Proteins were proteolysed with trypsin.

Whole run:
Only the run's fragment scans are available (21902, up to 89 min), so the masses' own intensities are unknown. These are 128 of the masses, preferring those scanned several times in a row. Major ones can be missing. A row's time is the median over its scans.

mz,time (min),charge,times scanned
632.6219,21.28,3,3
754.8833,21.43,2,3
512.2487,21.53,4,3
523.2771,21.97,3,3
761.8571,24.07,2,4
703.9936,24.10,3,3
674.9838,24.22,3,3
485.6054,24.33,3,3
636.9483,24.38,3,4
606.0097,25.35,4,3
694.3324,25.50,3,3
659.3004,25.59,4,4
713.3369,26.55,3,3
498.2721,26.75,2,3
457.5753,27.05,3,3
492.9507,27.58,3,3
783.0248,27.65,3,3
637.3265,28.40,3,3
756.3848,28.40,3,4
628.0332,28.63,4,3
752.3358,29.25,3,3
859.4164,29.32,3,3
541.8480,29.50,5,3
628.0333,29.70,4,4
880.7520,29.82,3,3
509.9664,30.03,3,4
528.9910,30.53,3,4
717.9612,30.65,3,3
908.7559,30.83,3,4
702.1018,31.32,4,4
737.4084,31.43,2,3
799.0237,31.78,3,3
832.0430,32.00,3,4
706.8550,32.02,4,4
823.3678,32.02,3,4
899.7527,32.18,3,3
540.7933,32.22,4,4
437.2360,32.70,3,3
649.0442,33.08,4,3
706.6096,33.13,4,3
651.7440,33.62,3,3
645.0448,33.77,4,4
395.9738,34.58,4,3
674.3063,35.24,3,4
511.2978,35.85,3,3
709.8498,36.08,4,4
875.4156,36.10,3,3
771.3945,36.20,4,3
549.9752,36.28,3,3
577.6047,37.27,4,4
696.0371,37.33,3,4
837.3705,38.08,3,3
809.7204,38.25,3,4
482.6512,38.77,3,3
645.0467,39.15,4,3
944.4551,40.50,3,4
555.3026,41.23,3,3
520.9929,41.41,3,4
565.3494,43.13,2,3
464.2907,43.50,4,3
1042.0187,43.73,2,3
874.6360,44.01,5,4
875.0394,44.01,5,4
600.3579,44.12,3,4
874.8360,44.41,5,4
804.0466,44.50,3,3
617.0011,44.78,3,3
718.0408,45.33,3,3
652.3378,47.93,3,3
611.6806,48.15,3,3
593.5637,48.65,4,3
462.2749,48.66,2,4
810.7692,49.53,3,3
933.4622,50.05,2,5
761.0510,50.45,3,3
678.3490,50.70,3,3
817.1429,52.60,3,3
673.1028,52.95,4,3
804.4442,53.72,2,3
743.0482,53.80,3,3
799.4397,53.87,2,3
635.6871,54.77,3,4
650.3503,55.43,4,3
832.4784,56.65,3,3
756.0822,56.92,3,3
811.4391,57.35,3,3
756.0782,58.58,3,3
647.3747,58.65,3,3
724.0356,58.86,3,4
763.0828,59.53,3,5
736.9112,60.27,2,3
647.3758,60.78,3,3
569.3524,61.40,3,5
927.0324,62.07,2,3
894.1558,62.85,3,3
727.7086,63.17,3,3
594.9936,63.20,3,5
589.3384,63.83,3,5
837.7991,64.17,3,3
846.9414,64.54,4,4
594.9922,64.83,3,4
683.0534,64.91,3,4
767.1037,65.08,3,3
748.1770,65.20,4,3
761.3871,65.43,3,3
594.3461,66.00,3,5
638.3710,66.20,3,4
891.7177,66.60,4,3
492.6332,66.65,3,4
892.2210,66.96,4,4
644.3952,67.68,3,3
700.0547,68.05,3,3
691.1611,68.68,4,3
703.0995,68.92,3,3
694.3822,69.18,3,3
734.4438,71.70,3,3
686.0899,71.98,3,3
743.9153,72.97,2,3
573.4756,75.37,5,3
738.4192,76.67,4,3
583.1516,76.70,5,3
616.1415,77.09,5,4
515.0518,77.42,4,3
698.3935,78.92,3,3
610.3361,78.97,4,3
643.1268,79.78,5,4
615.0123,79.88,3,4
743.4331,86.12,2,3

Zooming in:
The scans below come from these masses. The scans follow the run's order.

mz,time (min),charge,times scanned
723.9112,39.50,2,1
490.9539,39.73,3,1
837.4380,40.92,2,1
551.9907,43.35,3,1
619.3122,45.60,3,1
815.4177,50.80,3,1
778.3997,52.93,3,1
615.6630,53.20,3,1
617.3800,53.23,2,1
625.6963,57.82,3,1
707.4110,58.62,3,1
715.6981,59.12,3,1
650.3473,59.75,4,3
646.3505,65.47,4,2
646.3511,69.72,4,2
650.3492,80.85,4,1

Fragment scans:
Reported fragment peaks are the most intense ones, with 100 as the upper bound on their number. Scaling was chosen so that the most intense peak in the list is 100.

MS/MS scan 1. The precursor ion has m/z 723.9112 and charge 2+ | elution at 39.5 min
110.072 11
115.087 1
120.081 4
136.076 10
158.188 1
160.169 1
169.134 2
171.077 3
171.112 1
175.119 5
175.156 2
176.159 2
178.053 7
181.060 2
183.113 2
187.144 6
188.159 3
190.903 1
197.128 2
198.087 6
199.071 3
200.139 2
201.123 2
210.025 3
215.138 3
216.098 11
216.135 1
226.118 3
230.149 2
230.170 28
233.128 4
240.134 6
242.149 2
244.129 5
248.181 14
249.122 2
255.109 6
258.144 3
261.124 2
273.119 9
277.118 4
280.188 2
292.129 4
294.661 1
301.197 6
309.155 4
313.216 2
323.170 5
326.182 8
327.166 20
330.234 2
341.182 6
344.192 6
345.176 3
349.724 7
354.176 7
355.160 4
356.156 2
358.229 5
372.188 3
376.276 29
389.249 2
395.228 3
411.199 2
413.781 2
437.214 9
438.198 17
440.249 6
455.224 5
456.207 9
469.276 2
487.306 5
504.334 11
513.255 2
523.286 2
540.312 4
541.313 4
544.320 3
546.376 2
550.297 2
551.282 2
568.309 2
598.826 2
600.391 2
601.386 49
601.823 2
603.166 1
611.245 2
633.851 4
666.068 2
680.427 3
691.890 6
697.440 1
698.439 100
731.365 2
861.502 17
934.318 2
Suggested sequence: QSGVTIYPPQK(tmt)
Confidence in the match: 99%
Other possibilities: none
Identified fragments: imm Y 136.08, int. VT-H2O 183.11, int. TI-CO 187.14, int. TI-H2O 197.13, b2-H2O 198.09, b2-NH3 199.07, int. VT 201.12, int. TI 215.14, b2 216.10, int. PQ 226.12, whole tag 230.17, int. YP-CO 233.13, int. GVT-H2O 240.13, int. SGV 244.13, b3-H2O 255.11, int. GVT 258.14, int. YP 261.12, b3 273.12, int. PPQ 323.17, a4 344.19, int. SGVT 345.18, b4-H2O 354.18, b4-NH3 355.16, b4 372.19, y1 376.28, b5-H2O 455.22, b5-NH3 456.21, y2-NH3 487.31, y2 504.33, b6-H2O 568.31, y3 601.39, y4-H2O 680.43, y4 698.44, b7-H2O 731.37, y5 861.50

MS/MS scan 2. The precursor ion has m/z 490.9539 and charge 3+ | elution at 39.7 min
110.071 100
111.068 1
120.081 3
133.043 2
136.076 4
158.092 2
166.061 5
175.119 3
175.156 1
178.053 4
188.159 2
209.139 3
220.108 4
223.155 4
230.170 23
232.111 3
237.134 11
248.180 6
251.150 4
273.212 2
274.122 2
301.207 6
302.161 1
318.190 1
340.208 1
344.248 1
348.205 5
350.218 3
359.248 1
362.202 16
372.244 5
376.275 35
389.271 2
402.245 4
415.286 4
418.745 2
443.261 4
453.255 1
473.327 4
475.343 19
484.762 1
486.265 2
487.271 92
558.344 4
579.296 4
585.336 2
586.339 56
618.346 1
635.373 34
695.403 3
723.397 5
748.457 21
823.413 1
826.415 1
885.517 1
Suggested sequence: (tmt)-AADVHLC(cam)VK(tmt)
Confidence in the match: 99%
Other possibilities: none
Identified fragments: imm H 110.07, imm C(cam) 133.04, int. VH-CO 209.14, int. HL-CO 223.16, whole tag 230.17, int. VH 237.13, int. HL 251.15, a1 273.21, int. LC(cam) 274.12, b1 301.21, y3++ 318.19, a2 344.25, int. VHL 350.22, y1-NH3 359.25, b5++ 362.20, b2 372.24, y1 376.28, b6++ 418.75, y5++ 443.26, y2 475.34, b3 487.27, a4 558.34, b4 586.34, y3-NH3 618.35, y3 635.37, a5 695.40, b5 723.40, y4 748.46, y5 885.52

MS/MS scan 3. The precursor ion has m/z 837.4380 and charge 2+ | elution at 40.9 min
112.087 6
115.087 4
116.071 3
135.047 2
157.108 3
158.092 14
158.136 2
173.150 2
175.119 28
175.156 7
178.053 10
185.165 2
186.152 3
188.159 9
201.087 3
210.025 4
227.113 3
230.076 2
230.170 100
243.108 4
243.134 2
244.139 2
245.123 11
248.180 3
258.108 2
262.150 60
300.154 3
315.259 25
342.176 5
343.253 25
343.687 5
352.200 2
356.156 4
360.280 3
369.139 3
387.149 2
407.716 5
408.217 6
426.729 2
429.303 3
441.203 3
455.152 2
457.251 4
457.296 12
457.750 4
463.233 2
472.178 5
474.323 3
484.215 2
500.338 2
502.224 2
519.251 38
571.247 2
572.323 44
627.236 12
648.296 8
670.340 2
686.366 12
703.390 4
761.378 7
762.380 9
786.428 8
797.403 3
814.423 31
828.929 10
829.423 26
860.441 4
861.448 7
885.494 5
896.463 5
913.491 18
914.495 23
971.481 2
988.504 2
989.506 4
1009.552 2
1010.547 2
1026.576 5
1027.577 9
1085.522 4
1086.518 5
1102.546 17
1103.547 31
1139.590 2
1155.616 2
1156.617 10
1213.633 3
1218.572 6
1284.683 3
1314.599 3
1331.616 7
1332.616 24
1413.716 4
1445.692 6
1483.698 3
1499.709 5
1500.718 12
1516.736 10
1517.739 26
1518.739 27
Suggested sequence: (tmt)-INDNQVIEGAESR
Confidence in the match: 99%
Other possibilities: none
Identified fragments: imm R-NH3 112.09, y1-H2O 157.11, y1-NH3 158.09, y1 175.12, int. AE 201.09, int. ND 230.08, whole tag 230.17, int. NQ 243.11, int. IE 243.13, y2-H2O 244.14, y2-NH3 245.12, int. EGA 258.11, y2 262.15, int. IEG 300.15, a1 315.26, int. NQV 342.18, b1 343.25, int. EGAE 387.15, a2 429.30, b2 457.30, int. NDNQ 472.18, y5-NH3 502.22, y5 519.25, b3 572.32, y6 648.30, b4 686.37, y7 761.38, a5 786.43, b5-NH3 797.40, b5 814.42, p-NH3++ 828.93, y8 860.44, a6 885.49, b6-NH3 896.46, b6 913.49, y9-NH3 971.48, y9 988.50, b7-NH3 1009.55, b7-NH3 isotope 1010.55, b7 1026.58, y10-NH3 1085.52, y10 1102.55, b8 1155.62, y12-NH3 1314.60, y12 1331.62

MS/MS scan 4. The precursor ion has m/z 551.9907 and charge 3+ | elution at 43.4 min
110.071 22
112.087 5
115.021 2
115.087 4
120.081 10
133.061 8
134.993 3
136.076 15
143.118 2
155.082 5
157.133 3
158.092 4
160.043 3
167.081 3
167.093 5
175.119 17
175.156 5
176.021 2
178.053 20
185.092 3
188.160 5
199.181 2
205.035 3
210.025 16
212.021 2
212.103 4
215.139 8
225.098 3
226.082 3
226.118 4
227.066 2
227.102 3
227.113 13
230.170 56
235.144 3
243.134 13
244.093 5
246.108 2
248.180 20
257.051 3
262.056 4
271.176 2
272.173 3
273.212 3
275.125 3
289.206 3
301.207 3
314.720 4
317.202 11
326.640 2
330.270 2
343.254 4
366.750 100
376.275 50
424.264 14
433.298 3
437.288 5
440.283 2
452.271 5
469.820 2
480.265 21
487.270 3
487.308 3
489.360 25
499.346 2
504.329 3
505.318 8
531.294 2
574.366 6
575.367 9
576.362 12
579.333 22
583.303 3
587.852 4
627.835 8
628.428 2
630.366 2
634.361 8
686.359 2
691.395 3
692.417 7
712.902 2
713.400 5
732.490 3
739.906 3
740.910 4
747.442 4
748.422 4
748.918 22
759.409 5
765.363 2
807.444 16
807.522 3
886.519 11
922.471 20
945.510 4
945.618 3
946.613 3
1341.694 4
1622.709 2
Suggested sequence: (tmt)-SYVLDDSRIK(tmt)
Confidence in the match: 99%
Other possibilities: none
Identified fragments: imm R-NH3 112.09, imm Y 136.08, whole tag 230.17, a1 289.21, y3-NH3++ 314.72, b1 317.20, y4++ 366.75, y1 376.28, y5++ 424.26, a2 452.27, b2 480.27, y2 489.36, b3 579.33, b8++ 583.30, y8++ 587.85, y3-NH3 628.43, b4 692.42, y4 732.49, b5 807.44, b6 922.47

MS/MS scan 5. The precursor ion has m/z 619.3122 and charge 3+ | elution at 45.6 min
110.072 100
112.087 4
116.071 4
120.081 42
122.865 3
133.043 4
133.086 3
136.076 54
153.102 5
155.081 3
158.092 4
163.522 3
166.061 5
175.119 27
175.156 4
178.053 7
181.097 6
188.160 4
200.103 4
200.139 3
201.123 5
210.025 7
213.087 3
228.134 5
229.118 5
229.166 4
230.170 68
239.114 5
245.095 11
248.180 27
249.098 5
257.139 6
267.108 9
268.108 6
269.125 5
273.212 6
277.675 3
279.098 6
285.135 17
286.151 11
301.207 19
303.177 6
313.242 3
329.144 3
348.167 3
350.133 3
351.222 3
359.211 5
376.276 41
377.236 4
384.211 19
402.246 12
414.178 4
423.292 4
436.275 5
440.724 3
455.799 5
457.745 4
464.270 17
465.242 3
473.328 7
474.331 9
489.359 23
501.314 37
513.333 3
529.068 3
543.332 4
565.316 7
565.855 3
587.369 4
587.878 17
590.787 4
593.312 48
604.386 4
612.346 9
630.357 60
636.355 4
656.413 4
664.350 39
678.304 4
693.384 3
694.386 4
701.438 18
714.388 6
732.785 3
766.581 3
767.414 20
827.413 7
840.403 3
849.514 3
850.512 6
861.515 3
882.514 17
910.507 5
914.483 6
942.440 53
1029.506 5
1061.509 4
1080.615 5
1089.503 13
Suggested sequence: (tmt)-AYEAYDFHEVVQR
Confidence in the match: 99%
Other possibilities: none
Identified fragments: imm H 110.07, imm R-NH3 112.09, imm F 120.08, imm Y 136.08, y1-NH3 158.09, y1 175.12, int. VQ-CO 200.14, int. EV-CO 201.12, int. VQ 228.13, int. EV 229.12, whole tag 230.17, int. HE-CO 239.11, int. HE-H2O 249.10, int. FH-CO 257.14, int. HE 267.11, a1 273.21, int. YD 279.10, int. FH 285.14, y2-NH3 286.15, b1 301.21, y2 303.18, int. AYD 350.13, y6++ 384.21, y3 402.25, int. FHE 414.18, a2 436.28, y7++ 457.75, b2 464.27, int. HEVV 465.24, y4 501.31, a3 565.32, b3 593.31, y5-H2O 612.35, y5 630.36, a4 636.36, b4 664.35, b9++ 678.30, y6 767.41, b5 827.41, y7 914.48, b6 942.44, y8 1029.51, a7 1061.51, b7 1089.50

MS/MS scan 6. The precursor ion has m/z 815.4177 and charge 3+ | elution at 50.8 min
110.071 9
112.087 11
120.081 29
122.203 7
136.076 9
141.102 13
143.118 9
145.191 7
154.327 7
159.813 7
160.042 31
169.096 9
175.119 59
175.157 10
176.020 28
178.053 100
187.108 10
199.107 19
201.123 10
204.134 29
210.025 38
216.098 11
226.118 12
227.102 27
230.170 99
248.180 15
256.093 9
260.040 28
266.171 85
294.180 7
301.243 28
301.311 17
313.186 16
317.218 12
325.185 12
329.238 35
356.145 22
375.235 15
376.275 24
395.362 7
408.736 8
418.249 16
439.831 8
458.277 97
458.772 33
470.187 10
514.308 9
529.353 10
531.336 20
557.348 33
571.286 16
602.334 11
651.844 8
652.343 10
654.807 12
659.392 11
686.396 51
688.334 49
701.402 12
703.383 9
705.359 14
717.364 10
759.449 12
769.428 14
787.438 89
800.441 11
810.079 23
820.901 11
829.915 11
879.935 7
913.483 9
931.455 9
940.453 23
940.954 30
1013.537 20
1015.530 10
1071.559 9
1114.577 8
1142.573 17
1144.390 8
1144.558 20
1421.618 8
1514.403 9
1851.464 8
Suggested sequence: (tmt)-VEVETPEENTGDVIGDLSRR
Confidence in the match: 99%
Other possibilities: none
Identified fragments: imm R-NH3 112.09, y1 175.12, whole tag 230.17, y4++ 266.17, a1 301.24, b1 329.24, int. PEE 356.15, y7++ 408.74, y3 418.25, b2 458.28, int. PEEN 470.19, y4-NH3 514.31, a3 529.35, y4 531.34, b3 557.35, y12++ 651.84, y12++ isotope 652.34, b4 686.40, y6 703.38, a5 759.45, b5-H2O 769.43, b5 787.44, y15-NH3++ 820.90, y16++ 879.94, b7 1013.54, a8 1114.58, b8 1142.57

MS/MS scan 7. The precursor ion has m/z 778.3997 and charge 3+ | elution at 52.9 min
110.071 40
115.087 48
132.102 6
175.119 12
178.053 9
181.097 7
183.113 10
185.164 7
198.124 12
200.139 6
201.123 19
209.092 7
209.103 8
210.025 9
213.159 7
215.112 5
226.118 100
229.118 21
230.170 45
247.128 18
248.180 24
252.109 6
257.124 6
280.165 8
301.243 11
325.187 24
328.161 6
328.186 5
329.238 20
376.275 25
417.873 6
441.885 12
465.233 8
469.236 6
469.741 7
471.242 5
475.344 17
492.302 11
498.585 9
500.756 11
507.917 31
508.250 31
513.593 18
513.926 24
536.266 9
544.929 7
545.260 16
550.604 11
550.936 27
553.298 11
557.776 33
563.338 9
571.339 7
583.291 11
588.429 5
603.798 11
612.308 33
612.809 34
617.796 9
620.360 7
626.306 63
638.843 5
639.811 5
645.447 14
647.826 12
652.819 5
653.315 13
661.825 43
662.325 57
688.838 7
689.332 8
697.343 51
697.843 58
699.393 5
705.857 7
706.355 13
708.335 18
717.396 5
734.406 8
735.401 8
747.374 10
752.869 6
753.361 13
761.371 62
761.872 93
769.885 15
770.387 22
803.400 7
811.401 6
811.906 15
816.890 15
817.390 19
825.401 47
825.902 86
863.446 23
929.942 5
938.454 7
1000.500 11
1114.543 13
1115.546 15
Suggested sequence: (tmt)-VYAGNEHNHAAQQPQVLDI
Confidence in the match: 99%
Other possibilities: none
Identified fragments: imm H 110.07, y1 132.10, y2-H2O 229.12, whole tag 230.17, y2 247.13, a1 301.24, int. PQV 325.19, int. AQQ 328.16, int. VLD 328.19, b1 329.24, b2 492.30, b7++ 500.76, int. PQVLD 553.30, b8++ 557.78, b3 563.34, b9-NH3++ 617.80, b4 620.36, b9++ 626.31, b10-H2O++ 652.82, b10-NH3++ 653.32, b10++ 661.83, b10++ isotope 662.33, b11++ 697.34, b11++ isotope 697.84, b5 734.41, b12++ 761.37, b12++ isotope 761.87, b13-NH3++ 816.89, b13-NH3++ isotope 817.39, b13++ 825.40, b13++ isotope 825.90, b6 863.45, b7 1000.50, b8 1114.54, b8 isotope 1115.55

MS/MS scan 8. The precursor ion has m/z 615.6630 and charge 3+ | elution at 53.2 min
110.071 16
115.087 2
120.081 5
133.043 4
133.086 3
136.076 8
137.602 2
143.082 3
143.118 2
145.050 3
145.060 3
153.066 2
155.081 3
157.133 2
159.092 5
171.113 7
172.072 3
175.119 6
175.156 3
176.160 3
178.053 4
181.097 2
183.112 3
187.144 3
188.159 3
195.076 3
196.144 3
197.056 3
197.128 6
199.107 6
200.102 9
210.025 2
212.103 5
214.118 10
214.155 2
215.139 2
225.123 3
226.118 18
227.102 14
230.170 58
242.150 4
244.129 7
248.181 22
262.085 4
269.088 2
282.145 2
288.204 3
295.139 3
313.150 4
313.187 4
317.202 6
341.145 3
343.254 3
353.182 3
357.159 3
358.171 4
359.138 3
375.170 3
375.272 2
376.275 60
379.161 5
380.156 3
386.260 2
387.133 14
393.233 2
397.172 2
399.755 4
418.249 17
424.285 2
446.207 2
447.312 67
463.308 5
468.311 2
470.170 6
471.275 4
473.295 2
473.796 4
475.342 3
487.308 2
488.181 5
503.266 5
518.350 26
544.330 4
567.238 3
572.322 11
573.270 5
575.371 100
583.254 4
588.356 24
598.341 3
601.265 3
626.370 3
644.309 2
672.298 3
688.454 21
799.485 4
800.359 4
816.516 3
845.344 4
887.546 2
Suggested sequence: GSVNPEC(cam)TLAQLGAAK(tmt)
Confidence in the match: 99%
Other possibilities: none
Identified fragments: int. AA-CO 115.09, imm C(cam) 133.04, int. AA 143.08, int. LG-CO 143.12, b2 145.06, int. LG 171.11, int. TL-CO 187.14, int. TL-H2O 197.13, int. PE-CO 199.11, int. AQ 200.10, int. NP 212.10, int. VN 214.12, int. QL-CO 214.16, int. TL 215.14, b3-H2O 226.12, int. PE 227.10, whole tag 230.17, int. QL 242.15, b3 244.13, int. C(cam)T 262.09, int. LAQ 313.19, b4-NH3 341.15, int. C(cam)TL-H2O 357.16, b4 358.17, int. C(cam)TL 375.17, y1 376.28, int. PEC(cam) 387.13, int. C(cam)TLA 446.21, y2 447.31, int. PEC(cam)T 488.18, y3 518.35, b6-NH3 567.24, y4 575.37, int. PEC(cam)TL 601.27, int. PEC(cam)TLA 672.30, y5 688.45, y6-NH3 799.49, y6 816.52, b8 845.34, y7 887.55

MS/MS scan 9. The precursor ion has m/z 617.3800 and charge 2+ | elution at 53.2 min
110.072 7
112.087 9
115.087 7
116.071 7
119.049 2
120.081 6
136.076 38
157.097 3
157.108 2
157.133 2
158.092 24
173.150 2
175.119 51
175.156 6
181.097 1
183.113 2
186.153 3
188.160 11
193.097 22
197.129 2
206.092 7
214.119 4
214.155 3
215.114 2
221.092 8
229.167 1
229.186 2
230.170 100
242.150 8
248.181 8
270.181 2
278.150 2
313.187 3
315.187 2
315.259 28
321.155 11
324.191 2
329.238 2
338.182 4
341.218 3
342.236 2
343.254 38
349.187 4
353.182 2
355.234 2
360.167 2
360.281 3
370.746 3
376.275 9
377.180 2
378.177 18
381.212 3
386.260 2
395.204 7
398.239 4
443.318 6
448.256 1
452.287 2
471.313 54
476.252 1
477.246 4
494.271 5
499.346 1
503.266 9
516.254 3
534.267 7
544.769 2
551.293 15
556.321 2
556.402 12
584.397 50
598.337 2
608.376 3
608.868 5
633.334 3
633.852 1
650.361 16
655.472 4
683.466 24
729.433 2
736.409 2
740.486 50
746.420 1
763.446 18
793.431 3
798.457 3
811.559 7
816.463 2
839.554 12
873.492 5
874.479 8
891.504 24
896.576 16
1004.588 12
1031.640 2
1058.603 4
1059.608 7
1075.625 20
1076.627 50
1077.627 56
Suggested sequence: (tmt)-LQLVGVGYR
Confidence in the match: 99%
Other possibilities: none
Identified fragments: imm R-NH3 112.09, imm Y 136.08, int. VG 157.10, y1-H2O 157.11, y1-NH3 158.09, y1 175.12, int. GY-CO 193.10, int. GVG 214.12, int. QL-CO 214.16, int. GY 221.09, whole tag 230.17, int. QL 242.15, int. LVG 270.18, int. VGVG 313.19, a1 315.26, y2-NH3 321.16, y2 338.18, int. QLV 341.22, b1 343.25, int. GVGY 377.18, y3-NH3 378.18, y3 395.20, int. QLVG 398.24, a2 443.32, b2 471.31, y4-NH3 477.25, y4 494.27, y5-NH3 534.27, y5 551.29, a3 556.40, b3 584.40, p-H2O++ 608.38, p-NH3++ 608.87, y6-NH3 633.33, y6 650.36, a4 655.47, b4 683.47, b5 740.49, y7-NH3 746.42, y7 763.45, a6 811.56, b6 839.55, y8-NH3 874.48, y8 891.50, b7 896.58

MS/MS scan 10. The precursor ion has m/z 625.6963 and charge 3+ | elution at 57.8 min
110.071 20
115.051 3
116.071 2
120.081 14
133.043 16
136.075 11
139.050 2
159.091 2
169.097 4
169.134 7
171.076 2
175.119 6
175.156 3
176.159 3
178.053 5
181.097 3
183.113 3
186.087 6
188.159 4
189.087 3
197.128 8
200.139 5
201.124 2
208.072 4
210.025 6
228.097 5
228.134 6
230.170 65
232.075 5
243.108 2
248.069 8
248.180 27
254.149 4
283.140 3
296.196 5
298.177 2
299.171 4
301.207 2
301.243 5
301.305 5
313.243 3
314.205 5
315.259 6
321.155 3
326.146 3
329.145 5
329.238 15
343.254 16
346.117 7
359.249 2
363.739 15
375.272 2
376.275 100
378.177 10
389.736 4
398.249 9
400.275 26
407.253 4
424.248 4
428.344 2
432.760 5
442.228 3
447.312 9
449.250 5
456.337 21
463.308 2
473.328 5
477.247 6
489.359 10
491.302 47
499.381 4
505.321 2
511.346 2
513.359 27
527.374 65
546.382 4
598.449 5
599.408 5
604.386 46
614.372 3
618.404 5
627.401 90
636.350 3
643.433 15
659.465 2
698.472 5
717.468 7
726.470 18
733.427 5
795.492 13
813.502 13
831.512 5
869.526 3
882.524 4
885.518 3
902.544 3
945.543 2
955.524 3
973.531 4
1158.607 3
Suggested sequence: (tmt)-VALNVSC(cam)ANLLDK(tmt)
Confidence in the match: 99%
Other possibilities: none
Identified fragments: imm C(cam) 133.04, int. AN 186.09, int. LN-CO 200.14, int. LN 228.13, whole tag 230.17, int. C(cam)A 232.08, int. SC(cam) 248.07, int. ALN 299.17, a1 301.24, b1 329.24, int. C(cam)AN 346.12, y1-NH3 359.25, y1 376.28, b2 400.28, y5-H2O++ 407.25, y2 491.30, b3 513.36, a4 599.41, y3 604.39, b4 627.40, a5 698.47, y4 717.47, b5 726.47, b6-H2O 795.49, b6 813.50, y5 831.51, y6-NH3 885.52, y6 902.54, a7 945.54, b7-H2O 955.52, b7 973.53, b9 1158.61

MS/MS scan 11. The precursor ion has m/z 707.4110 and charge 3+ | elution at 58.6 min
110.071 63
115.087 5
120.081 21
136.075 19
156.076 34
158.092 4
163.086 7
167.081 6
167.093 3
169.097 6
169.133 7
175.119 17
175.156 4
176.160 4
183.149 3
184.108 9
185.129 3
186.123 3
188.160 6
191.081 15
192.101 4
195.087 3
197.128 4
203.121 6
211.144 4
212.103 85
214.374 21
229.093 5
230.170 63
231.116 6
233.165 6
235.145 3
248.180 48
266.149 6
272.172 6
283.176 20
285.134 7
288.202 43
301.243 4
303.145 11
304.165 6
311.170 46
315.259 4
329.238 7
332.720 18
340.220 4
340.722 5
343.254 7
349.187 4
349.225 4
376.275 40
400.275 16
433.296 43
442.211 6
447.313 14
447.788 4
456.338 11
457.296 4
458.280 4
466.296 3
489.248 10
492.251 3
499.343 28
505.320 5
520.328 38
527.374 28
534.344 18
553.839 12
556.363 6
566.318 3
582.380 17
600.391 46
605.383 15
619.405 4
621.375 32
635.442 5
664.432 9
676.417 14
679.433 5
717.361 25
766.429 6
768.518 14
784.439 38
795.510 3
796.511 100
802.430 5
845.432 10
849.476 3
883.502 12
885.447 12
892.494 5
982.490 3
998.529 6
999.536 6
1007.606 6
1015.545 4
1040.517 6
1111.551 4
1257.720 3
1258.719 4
Suggested sequence: (tmt)-VAVTPVPNVMVYTSGK(tmt)
Confidence in the match: 99%
Other possibilities: none
Identified fragments: imm Y 136.08, whole tag 230.17, a1 301.24, int. VPN 311.17, b1 329.24, y1 376.28, b2 400.28, y2 433.30, int. PNVM 442.21, b3 499.34, y3 520.33, b4-H2O 582.38, b4 600.39, y4 621.38, b5-H2O 679.43, y5-H2O 766.43, a6 768.52, y5 784.44, b6 796.51, y13-H2O++ 802.43, y6 883.50, b8 1007.61

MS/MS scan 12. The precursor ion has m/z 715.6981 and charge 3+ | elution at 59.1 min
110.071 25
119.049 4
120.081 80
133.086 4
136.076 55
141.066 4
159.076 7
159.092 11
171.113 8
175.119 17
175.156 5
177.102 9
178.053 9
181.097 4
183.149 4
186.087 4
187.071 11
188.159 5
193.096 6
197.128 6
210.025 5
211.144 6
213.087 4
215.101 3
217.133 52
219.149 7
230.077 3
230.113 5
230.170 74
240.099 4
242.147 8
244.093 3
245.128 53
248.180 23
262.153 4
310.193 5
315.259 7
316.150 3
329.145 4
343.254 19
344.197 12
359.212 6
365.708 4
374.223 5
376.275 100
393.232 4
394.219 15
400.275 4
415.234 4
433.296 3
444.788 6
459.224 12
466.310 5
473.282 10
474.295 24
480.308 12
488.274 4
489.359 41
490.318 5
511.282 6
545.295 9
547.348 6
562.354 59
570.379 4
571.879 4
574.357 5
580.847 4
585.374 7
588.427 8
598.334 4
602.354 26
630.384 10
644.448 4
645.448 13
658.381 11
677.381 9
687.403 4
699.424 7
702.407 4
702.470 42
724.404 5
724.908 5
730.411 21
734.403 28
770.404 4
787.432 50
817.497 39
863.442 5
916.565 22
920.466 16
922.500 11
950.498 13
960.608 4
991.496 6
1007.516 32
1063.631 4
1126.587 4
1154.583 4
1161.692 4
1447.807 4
Suggested sequence: (tmt)-LMQQGYGFAGEGDWK(tmt)
Confidence in the match: 99%
Other possibilities: none
Identified fragments: imm F 120.08, imm Y 136.08, int. GE-CO 159.08, imm W 159.09, int. QG 186.09, int. GE 187.07, whole tag 230.17, int. GEG 244.09, a1 315.26, b1 343.25, y1 376.28, b2 474.30, y2 562.35, a3 574.36, b3 602.35, y3 677.38, b4 730.41, y4 734.40, b5-NH3 770.40, b5 787.43, y5 863.44, y6 920.47, a6 922.50, b6 950.50, y7 991.50, b7 1007.52, a8 1126.59, b8 1154.58

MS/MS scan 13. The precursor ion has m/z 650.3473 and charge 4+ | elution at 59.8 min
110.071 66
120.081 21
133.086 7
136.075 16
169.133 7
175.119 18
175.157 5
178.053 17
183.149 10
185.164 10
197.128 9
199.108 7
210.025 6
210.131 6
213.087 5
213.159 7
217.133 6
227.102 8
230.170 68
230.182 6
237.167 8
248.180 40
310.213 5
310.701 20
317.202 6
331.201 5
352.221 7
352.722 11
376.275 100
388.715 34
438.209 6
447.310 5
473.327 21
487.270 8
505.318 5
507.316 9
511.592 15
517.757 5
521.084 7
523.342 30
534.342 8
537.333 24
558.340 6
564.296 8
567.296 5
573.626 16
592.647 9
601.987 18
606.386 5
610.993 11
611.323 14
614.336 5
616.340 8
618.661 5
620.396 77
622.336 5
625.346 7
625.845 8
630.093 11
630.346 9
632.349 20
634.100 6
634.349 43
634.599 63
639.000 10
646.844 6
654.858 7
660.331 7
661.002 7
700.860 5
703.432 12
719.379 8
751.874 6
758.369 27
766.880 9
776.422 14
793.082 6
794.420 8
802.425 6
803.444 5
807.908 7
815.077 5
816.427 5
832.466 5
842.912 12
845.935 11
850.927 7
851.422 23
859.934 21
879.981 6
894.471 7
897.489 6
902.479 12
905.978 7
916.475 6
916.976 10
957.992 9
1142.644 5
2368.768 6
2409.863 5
Suggested sequence: (tmt)-RFQDEEVQRDVSIM(ox)PFK(tmt)
Confidence in the match: 99%
Other possibilities: none
Identified fragments: imm F 120.08, whole tag 230.17, y3++ 310.70, b3++ 331.20, y1 376.28, b4++ 388.72, b10+++ 511.59, b6++ 517.76, y2 523.34, b7++ 567.30, b12+++ 573.63, b13+++ 611.32, y3 620.40, p-CH4SO++++ 634.35, p-CH4SO++++ isotope 634.60, b14+++ 660.33, b9-NH3++ 700.86, y4-CH4SO 703.43, b10-NH3++ 758.37, b10++ 766.88, b4 776.42, b11-NH3++ 807.91, b12-H2O++ 850.93, b12-NH3++ 851.42, b12++ 859.93, b13++ 916.48, b13++ isotope 916.98

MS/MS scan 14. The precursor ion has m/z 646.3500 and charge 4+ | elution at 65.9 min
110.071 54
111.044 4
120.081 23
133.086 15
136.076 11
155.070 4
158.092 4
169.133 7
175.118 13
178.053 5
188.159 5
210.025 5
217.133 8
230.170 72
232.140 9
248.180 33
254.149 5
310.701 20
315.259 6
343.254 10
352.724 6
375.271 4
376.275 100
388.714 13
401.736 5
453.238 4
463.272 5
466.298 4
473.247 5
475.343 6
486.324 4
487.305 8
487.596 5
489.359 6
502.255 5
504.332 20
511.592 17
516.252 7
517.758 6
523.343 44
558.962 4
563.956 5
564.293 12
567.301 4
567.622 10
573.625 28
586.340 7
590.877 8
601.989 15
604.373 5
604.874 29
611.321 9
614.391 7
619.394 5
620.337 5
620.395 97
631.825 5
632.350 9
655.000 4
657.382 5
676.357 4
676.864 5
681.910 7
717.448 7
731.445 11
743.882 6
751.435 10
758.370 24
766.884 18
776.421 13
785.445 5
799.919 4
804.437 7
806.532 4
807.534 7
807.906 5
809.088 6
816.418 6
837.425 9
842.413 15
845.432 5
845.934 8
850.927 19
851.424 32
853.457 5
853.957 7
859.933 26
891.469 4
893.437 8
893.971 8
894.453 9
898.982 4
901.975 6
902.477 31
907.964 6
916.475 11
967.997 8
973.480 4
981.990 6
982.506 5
Relative to scan 13, this peptide measures about 15.99 Da lighter. The peaks in common include that scan's b12++, b12+++, b13++, b13+++, y1, y2, y3 and y3++. Moved by the same mass, divided by the ion's charge: that scan's b14+++ to 655.00.
Suggested sequence: (tmt)-RFQDEEVQRDVSIMPFK(tmt)
Confidence in the match: 99%
Other possibilities: none
Identified fragments: imm F 120.08, whole tag 230.17, y3++ 310.70, y1 376.28, b4++ 388.71, b5++ 453.24, b9+++ 473.25, b10+++ 511.59, b6++ 517.76, y2 523.34, b12+++ 573.63, b13+++ 611.32, y3 620.40, b14+++ 655.00, y4 751.44, b10-NH3++ 758.37, b10++ 766.88, b4 776.42, b11-NH3++ 807.91, b11++ 816.42, b12-H2O++ 850.93, b12-NH3++ 851.42, b12++ 859.93, b13-NH3++ 907.96, b13++ 916.48, b14-NH3++ 973.48, b14++ 981.99

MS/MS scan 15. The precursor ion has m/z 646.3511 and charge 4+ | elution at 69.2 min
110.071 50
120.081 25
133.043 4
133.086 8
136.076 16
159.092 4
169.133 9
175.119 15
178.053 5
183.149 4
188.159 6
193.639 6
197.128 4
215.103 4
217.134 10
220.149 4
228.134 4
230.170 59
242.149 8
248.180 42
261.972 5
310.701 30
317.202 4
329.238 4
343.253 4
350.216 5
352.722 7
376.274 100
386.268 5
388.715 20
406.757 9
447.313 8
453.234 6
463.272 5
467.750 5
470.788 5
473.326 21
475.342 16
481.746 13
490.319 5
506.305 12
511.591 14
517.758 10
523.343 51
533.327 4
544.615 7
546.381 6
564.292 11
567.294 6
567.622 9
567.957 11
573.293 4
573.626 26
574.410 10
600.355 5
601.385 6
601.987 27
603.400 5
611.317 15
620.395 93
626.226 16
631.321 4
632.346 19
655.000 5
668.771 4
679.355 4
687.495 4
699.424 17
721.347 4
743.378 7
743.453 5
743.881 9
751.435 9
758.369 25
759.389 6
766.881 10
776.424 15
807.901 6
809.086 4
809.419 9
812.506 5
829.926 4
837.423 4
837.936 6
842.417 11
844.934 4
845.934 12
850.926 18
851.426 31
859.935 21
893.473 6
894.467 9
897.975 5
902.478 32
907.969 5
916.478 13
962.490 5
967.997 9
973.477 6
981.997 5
The same precursor as scan 14, but 3 min later. Shared peaks include that scan's b13+++, b14++, b14+++, y1, y2, y3, y3++ and y4.
Suggested sequence: (tmt)-RFQDEEVQRDVSIMPFK(tmt)
Confidence in the match: 99%
Other possibilities: none
Identified fragments: imm F 120.08, b1++ 193.64, int. DV 215.10, int. VQ 228.13, whole tag 230.17, y3++ 310.70, y1 376.27, b1 386.27, b4++ 388.72, b5++ 453.23, b10+++ 511.59, b6++ 517.76, y2 523.34, b11+++ 544.62, b7++ 567.29, b12+++ 573.63, b13+++ 611.32, y3 620.40, b8++ 631.32, b14+++ 655.00, y4 751.44, b10-NH3++ 758.37, b10++ 766.88, b4 776.42, b11-NH3++ 807.90, b12-H2O++ 850.93, b12-NH3++ 851.43, b12++ 859.94, b13-NH3++ 907.97, b13++ 916.48, b14-NH3++ 973.48, b14++ 982.00

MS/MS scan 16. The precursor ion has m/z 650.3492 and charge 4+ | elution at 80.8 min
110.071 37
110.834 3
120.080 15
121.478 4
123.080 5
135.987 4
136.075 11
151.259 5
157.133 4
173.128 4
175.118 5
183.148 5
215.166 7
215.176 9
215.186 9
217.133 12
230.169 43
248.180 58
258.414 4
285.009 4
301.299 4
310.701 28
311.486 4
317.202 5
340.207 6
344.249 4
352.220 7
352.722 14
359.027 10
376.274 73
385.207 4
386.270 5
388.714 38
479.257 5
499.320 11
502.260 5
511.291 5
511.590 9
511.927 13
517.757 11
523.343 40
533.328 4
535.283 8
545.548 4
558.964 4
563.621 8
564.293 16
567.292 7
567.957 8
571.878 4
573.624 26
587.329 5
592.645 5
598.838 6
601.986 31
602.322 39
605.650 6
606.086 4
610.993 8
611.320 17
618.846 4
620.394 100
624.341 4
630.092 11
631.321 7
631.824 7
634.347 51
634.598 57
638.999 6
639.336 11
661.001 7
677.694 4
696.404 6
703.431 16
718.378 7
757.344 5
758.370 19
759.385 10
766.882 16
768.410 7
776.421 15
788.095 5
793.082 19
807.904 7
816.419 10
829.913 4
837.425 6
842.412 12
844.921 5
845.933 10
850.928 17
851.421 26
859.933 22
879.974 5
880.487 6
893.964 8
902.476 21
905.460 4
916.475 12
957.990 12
Same precursor as scan 13, but 21 min later. The peaks in common include that scan's b12++, b12+++, b13++, b13+++, y1, y2, y3 and y3++.
Suggested sequence: (tmt)-RFQDEEVQRDVSIM(ox)PFK(tmt)
Confidence in the match: 99%
Other possibilities: none
Identified fragments: imm F 120.08, whole tag 230.17, y3++ 310.70, y1 376.27, b1 386.27, b4++ 388.71, b10+++ 511.59, b10+++ isotope 511.93, b6++ 517.76, y2 523.34, b7++ 567.29, b12+++ 573.62, b13+++ 611.32, y3 620.39, b8++ 631.32, b8++ isotope 631.82, p-CH4SO++++ 634.35, p-CH4SO++++ isotope 634.60, y4-CH4SO 703.43, b10-NH3++ 758.37, b10++ 766.88, b4 776.42, b11-NH3++ 807.90, b11++ 816.42, b12-H2O++ 850.93, b12-NH3++ 851.42, b12++ 859.93, b5 905.46, b13++ 916.48

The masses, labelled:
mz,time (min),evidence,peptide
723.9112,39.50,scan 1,QSGVTIYPPQK(tmt)
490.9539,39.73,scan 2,(tmt)-AADVHLC(cam)VK(tmt)
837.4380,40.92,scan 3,(tmt)-INDNQVIEGAESR
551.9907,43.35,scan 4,(tmt)-SYVLDDSRIK(tmt)
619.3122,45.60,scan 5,(tmt)-AYEAYDFHEVVQR
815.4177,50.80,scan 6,(tmt)-VEVETPEENTGDVIGDLSRR
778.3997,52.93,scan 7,(tmt)-VYAGNEHNHAAQQPQVLDI
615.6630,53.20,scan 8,GSVNPEC(cam)TLAQLGAAK(tmt)
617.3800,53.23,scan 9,(tmt)-LQLVGVGYR
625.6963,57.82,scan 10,(tmt)-VALNVSC(cam)ANLLDK(tmt)
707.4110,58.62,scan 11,(tmt)-VAVTPVPNVMVYTSGK(tmt)
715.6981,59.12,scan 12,(tmt)-LMQQGYGFAGEGDWK(tmt)
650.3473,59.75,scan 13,(tmt)-RFQDEEVQRDVSIM(ox)PFK(tmt)
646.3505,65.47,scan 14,(tmt)-RFQDEEVQRDVSIMPFK(tmt)
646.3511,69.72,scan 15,(tmt)-RFQDEEVQRDVSIMPFK(tmt)
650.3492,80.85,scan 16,(tmt)-RFQDEEVQRDVSIM(ox)PFK(tmt)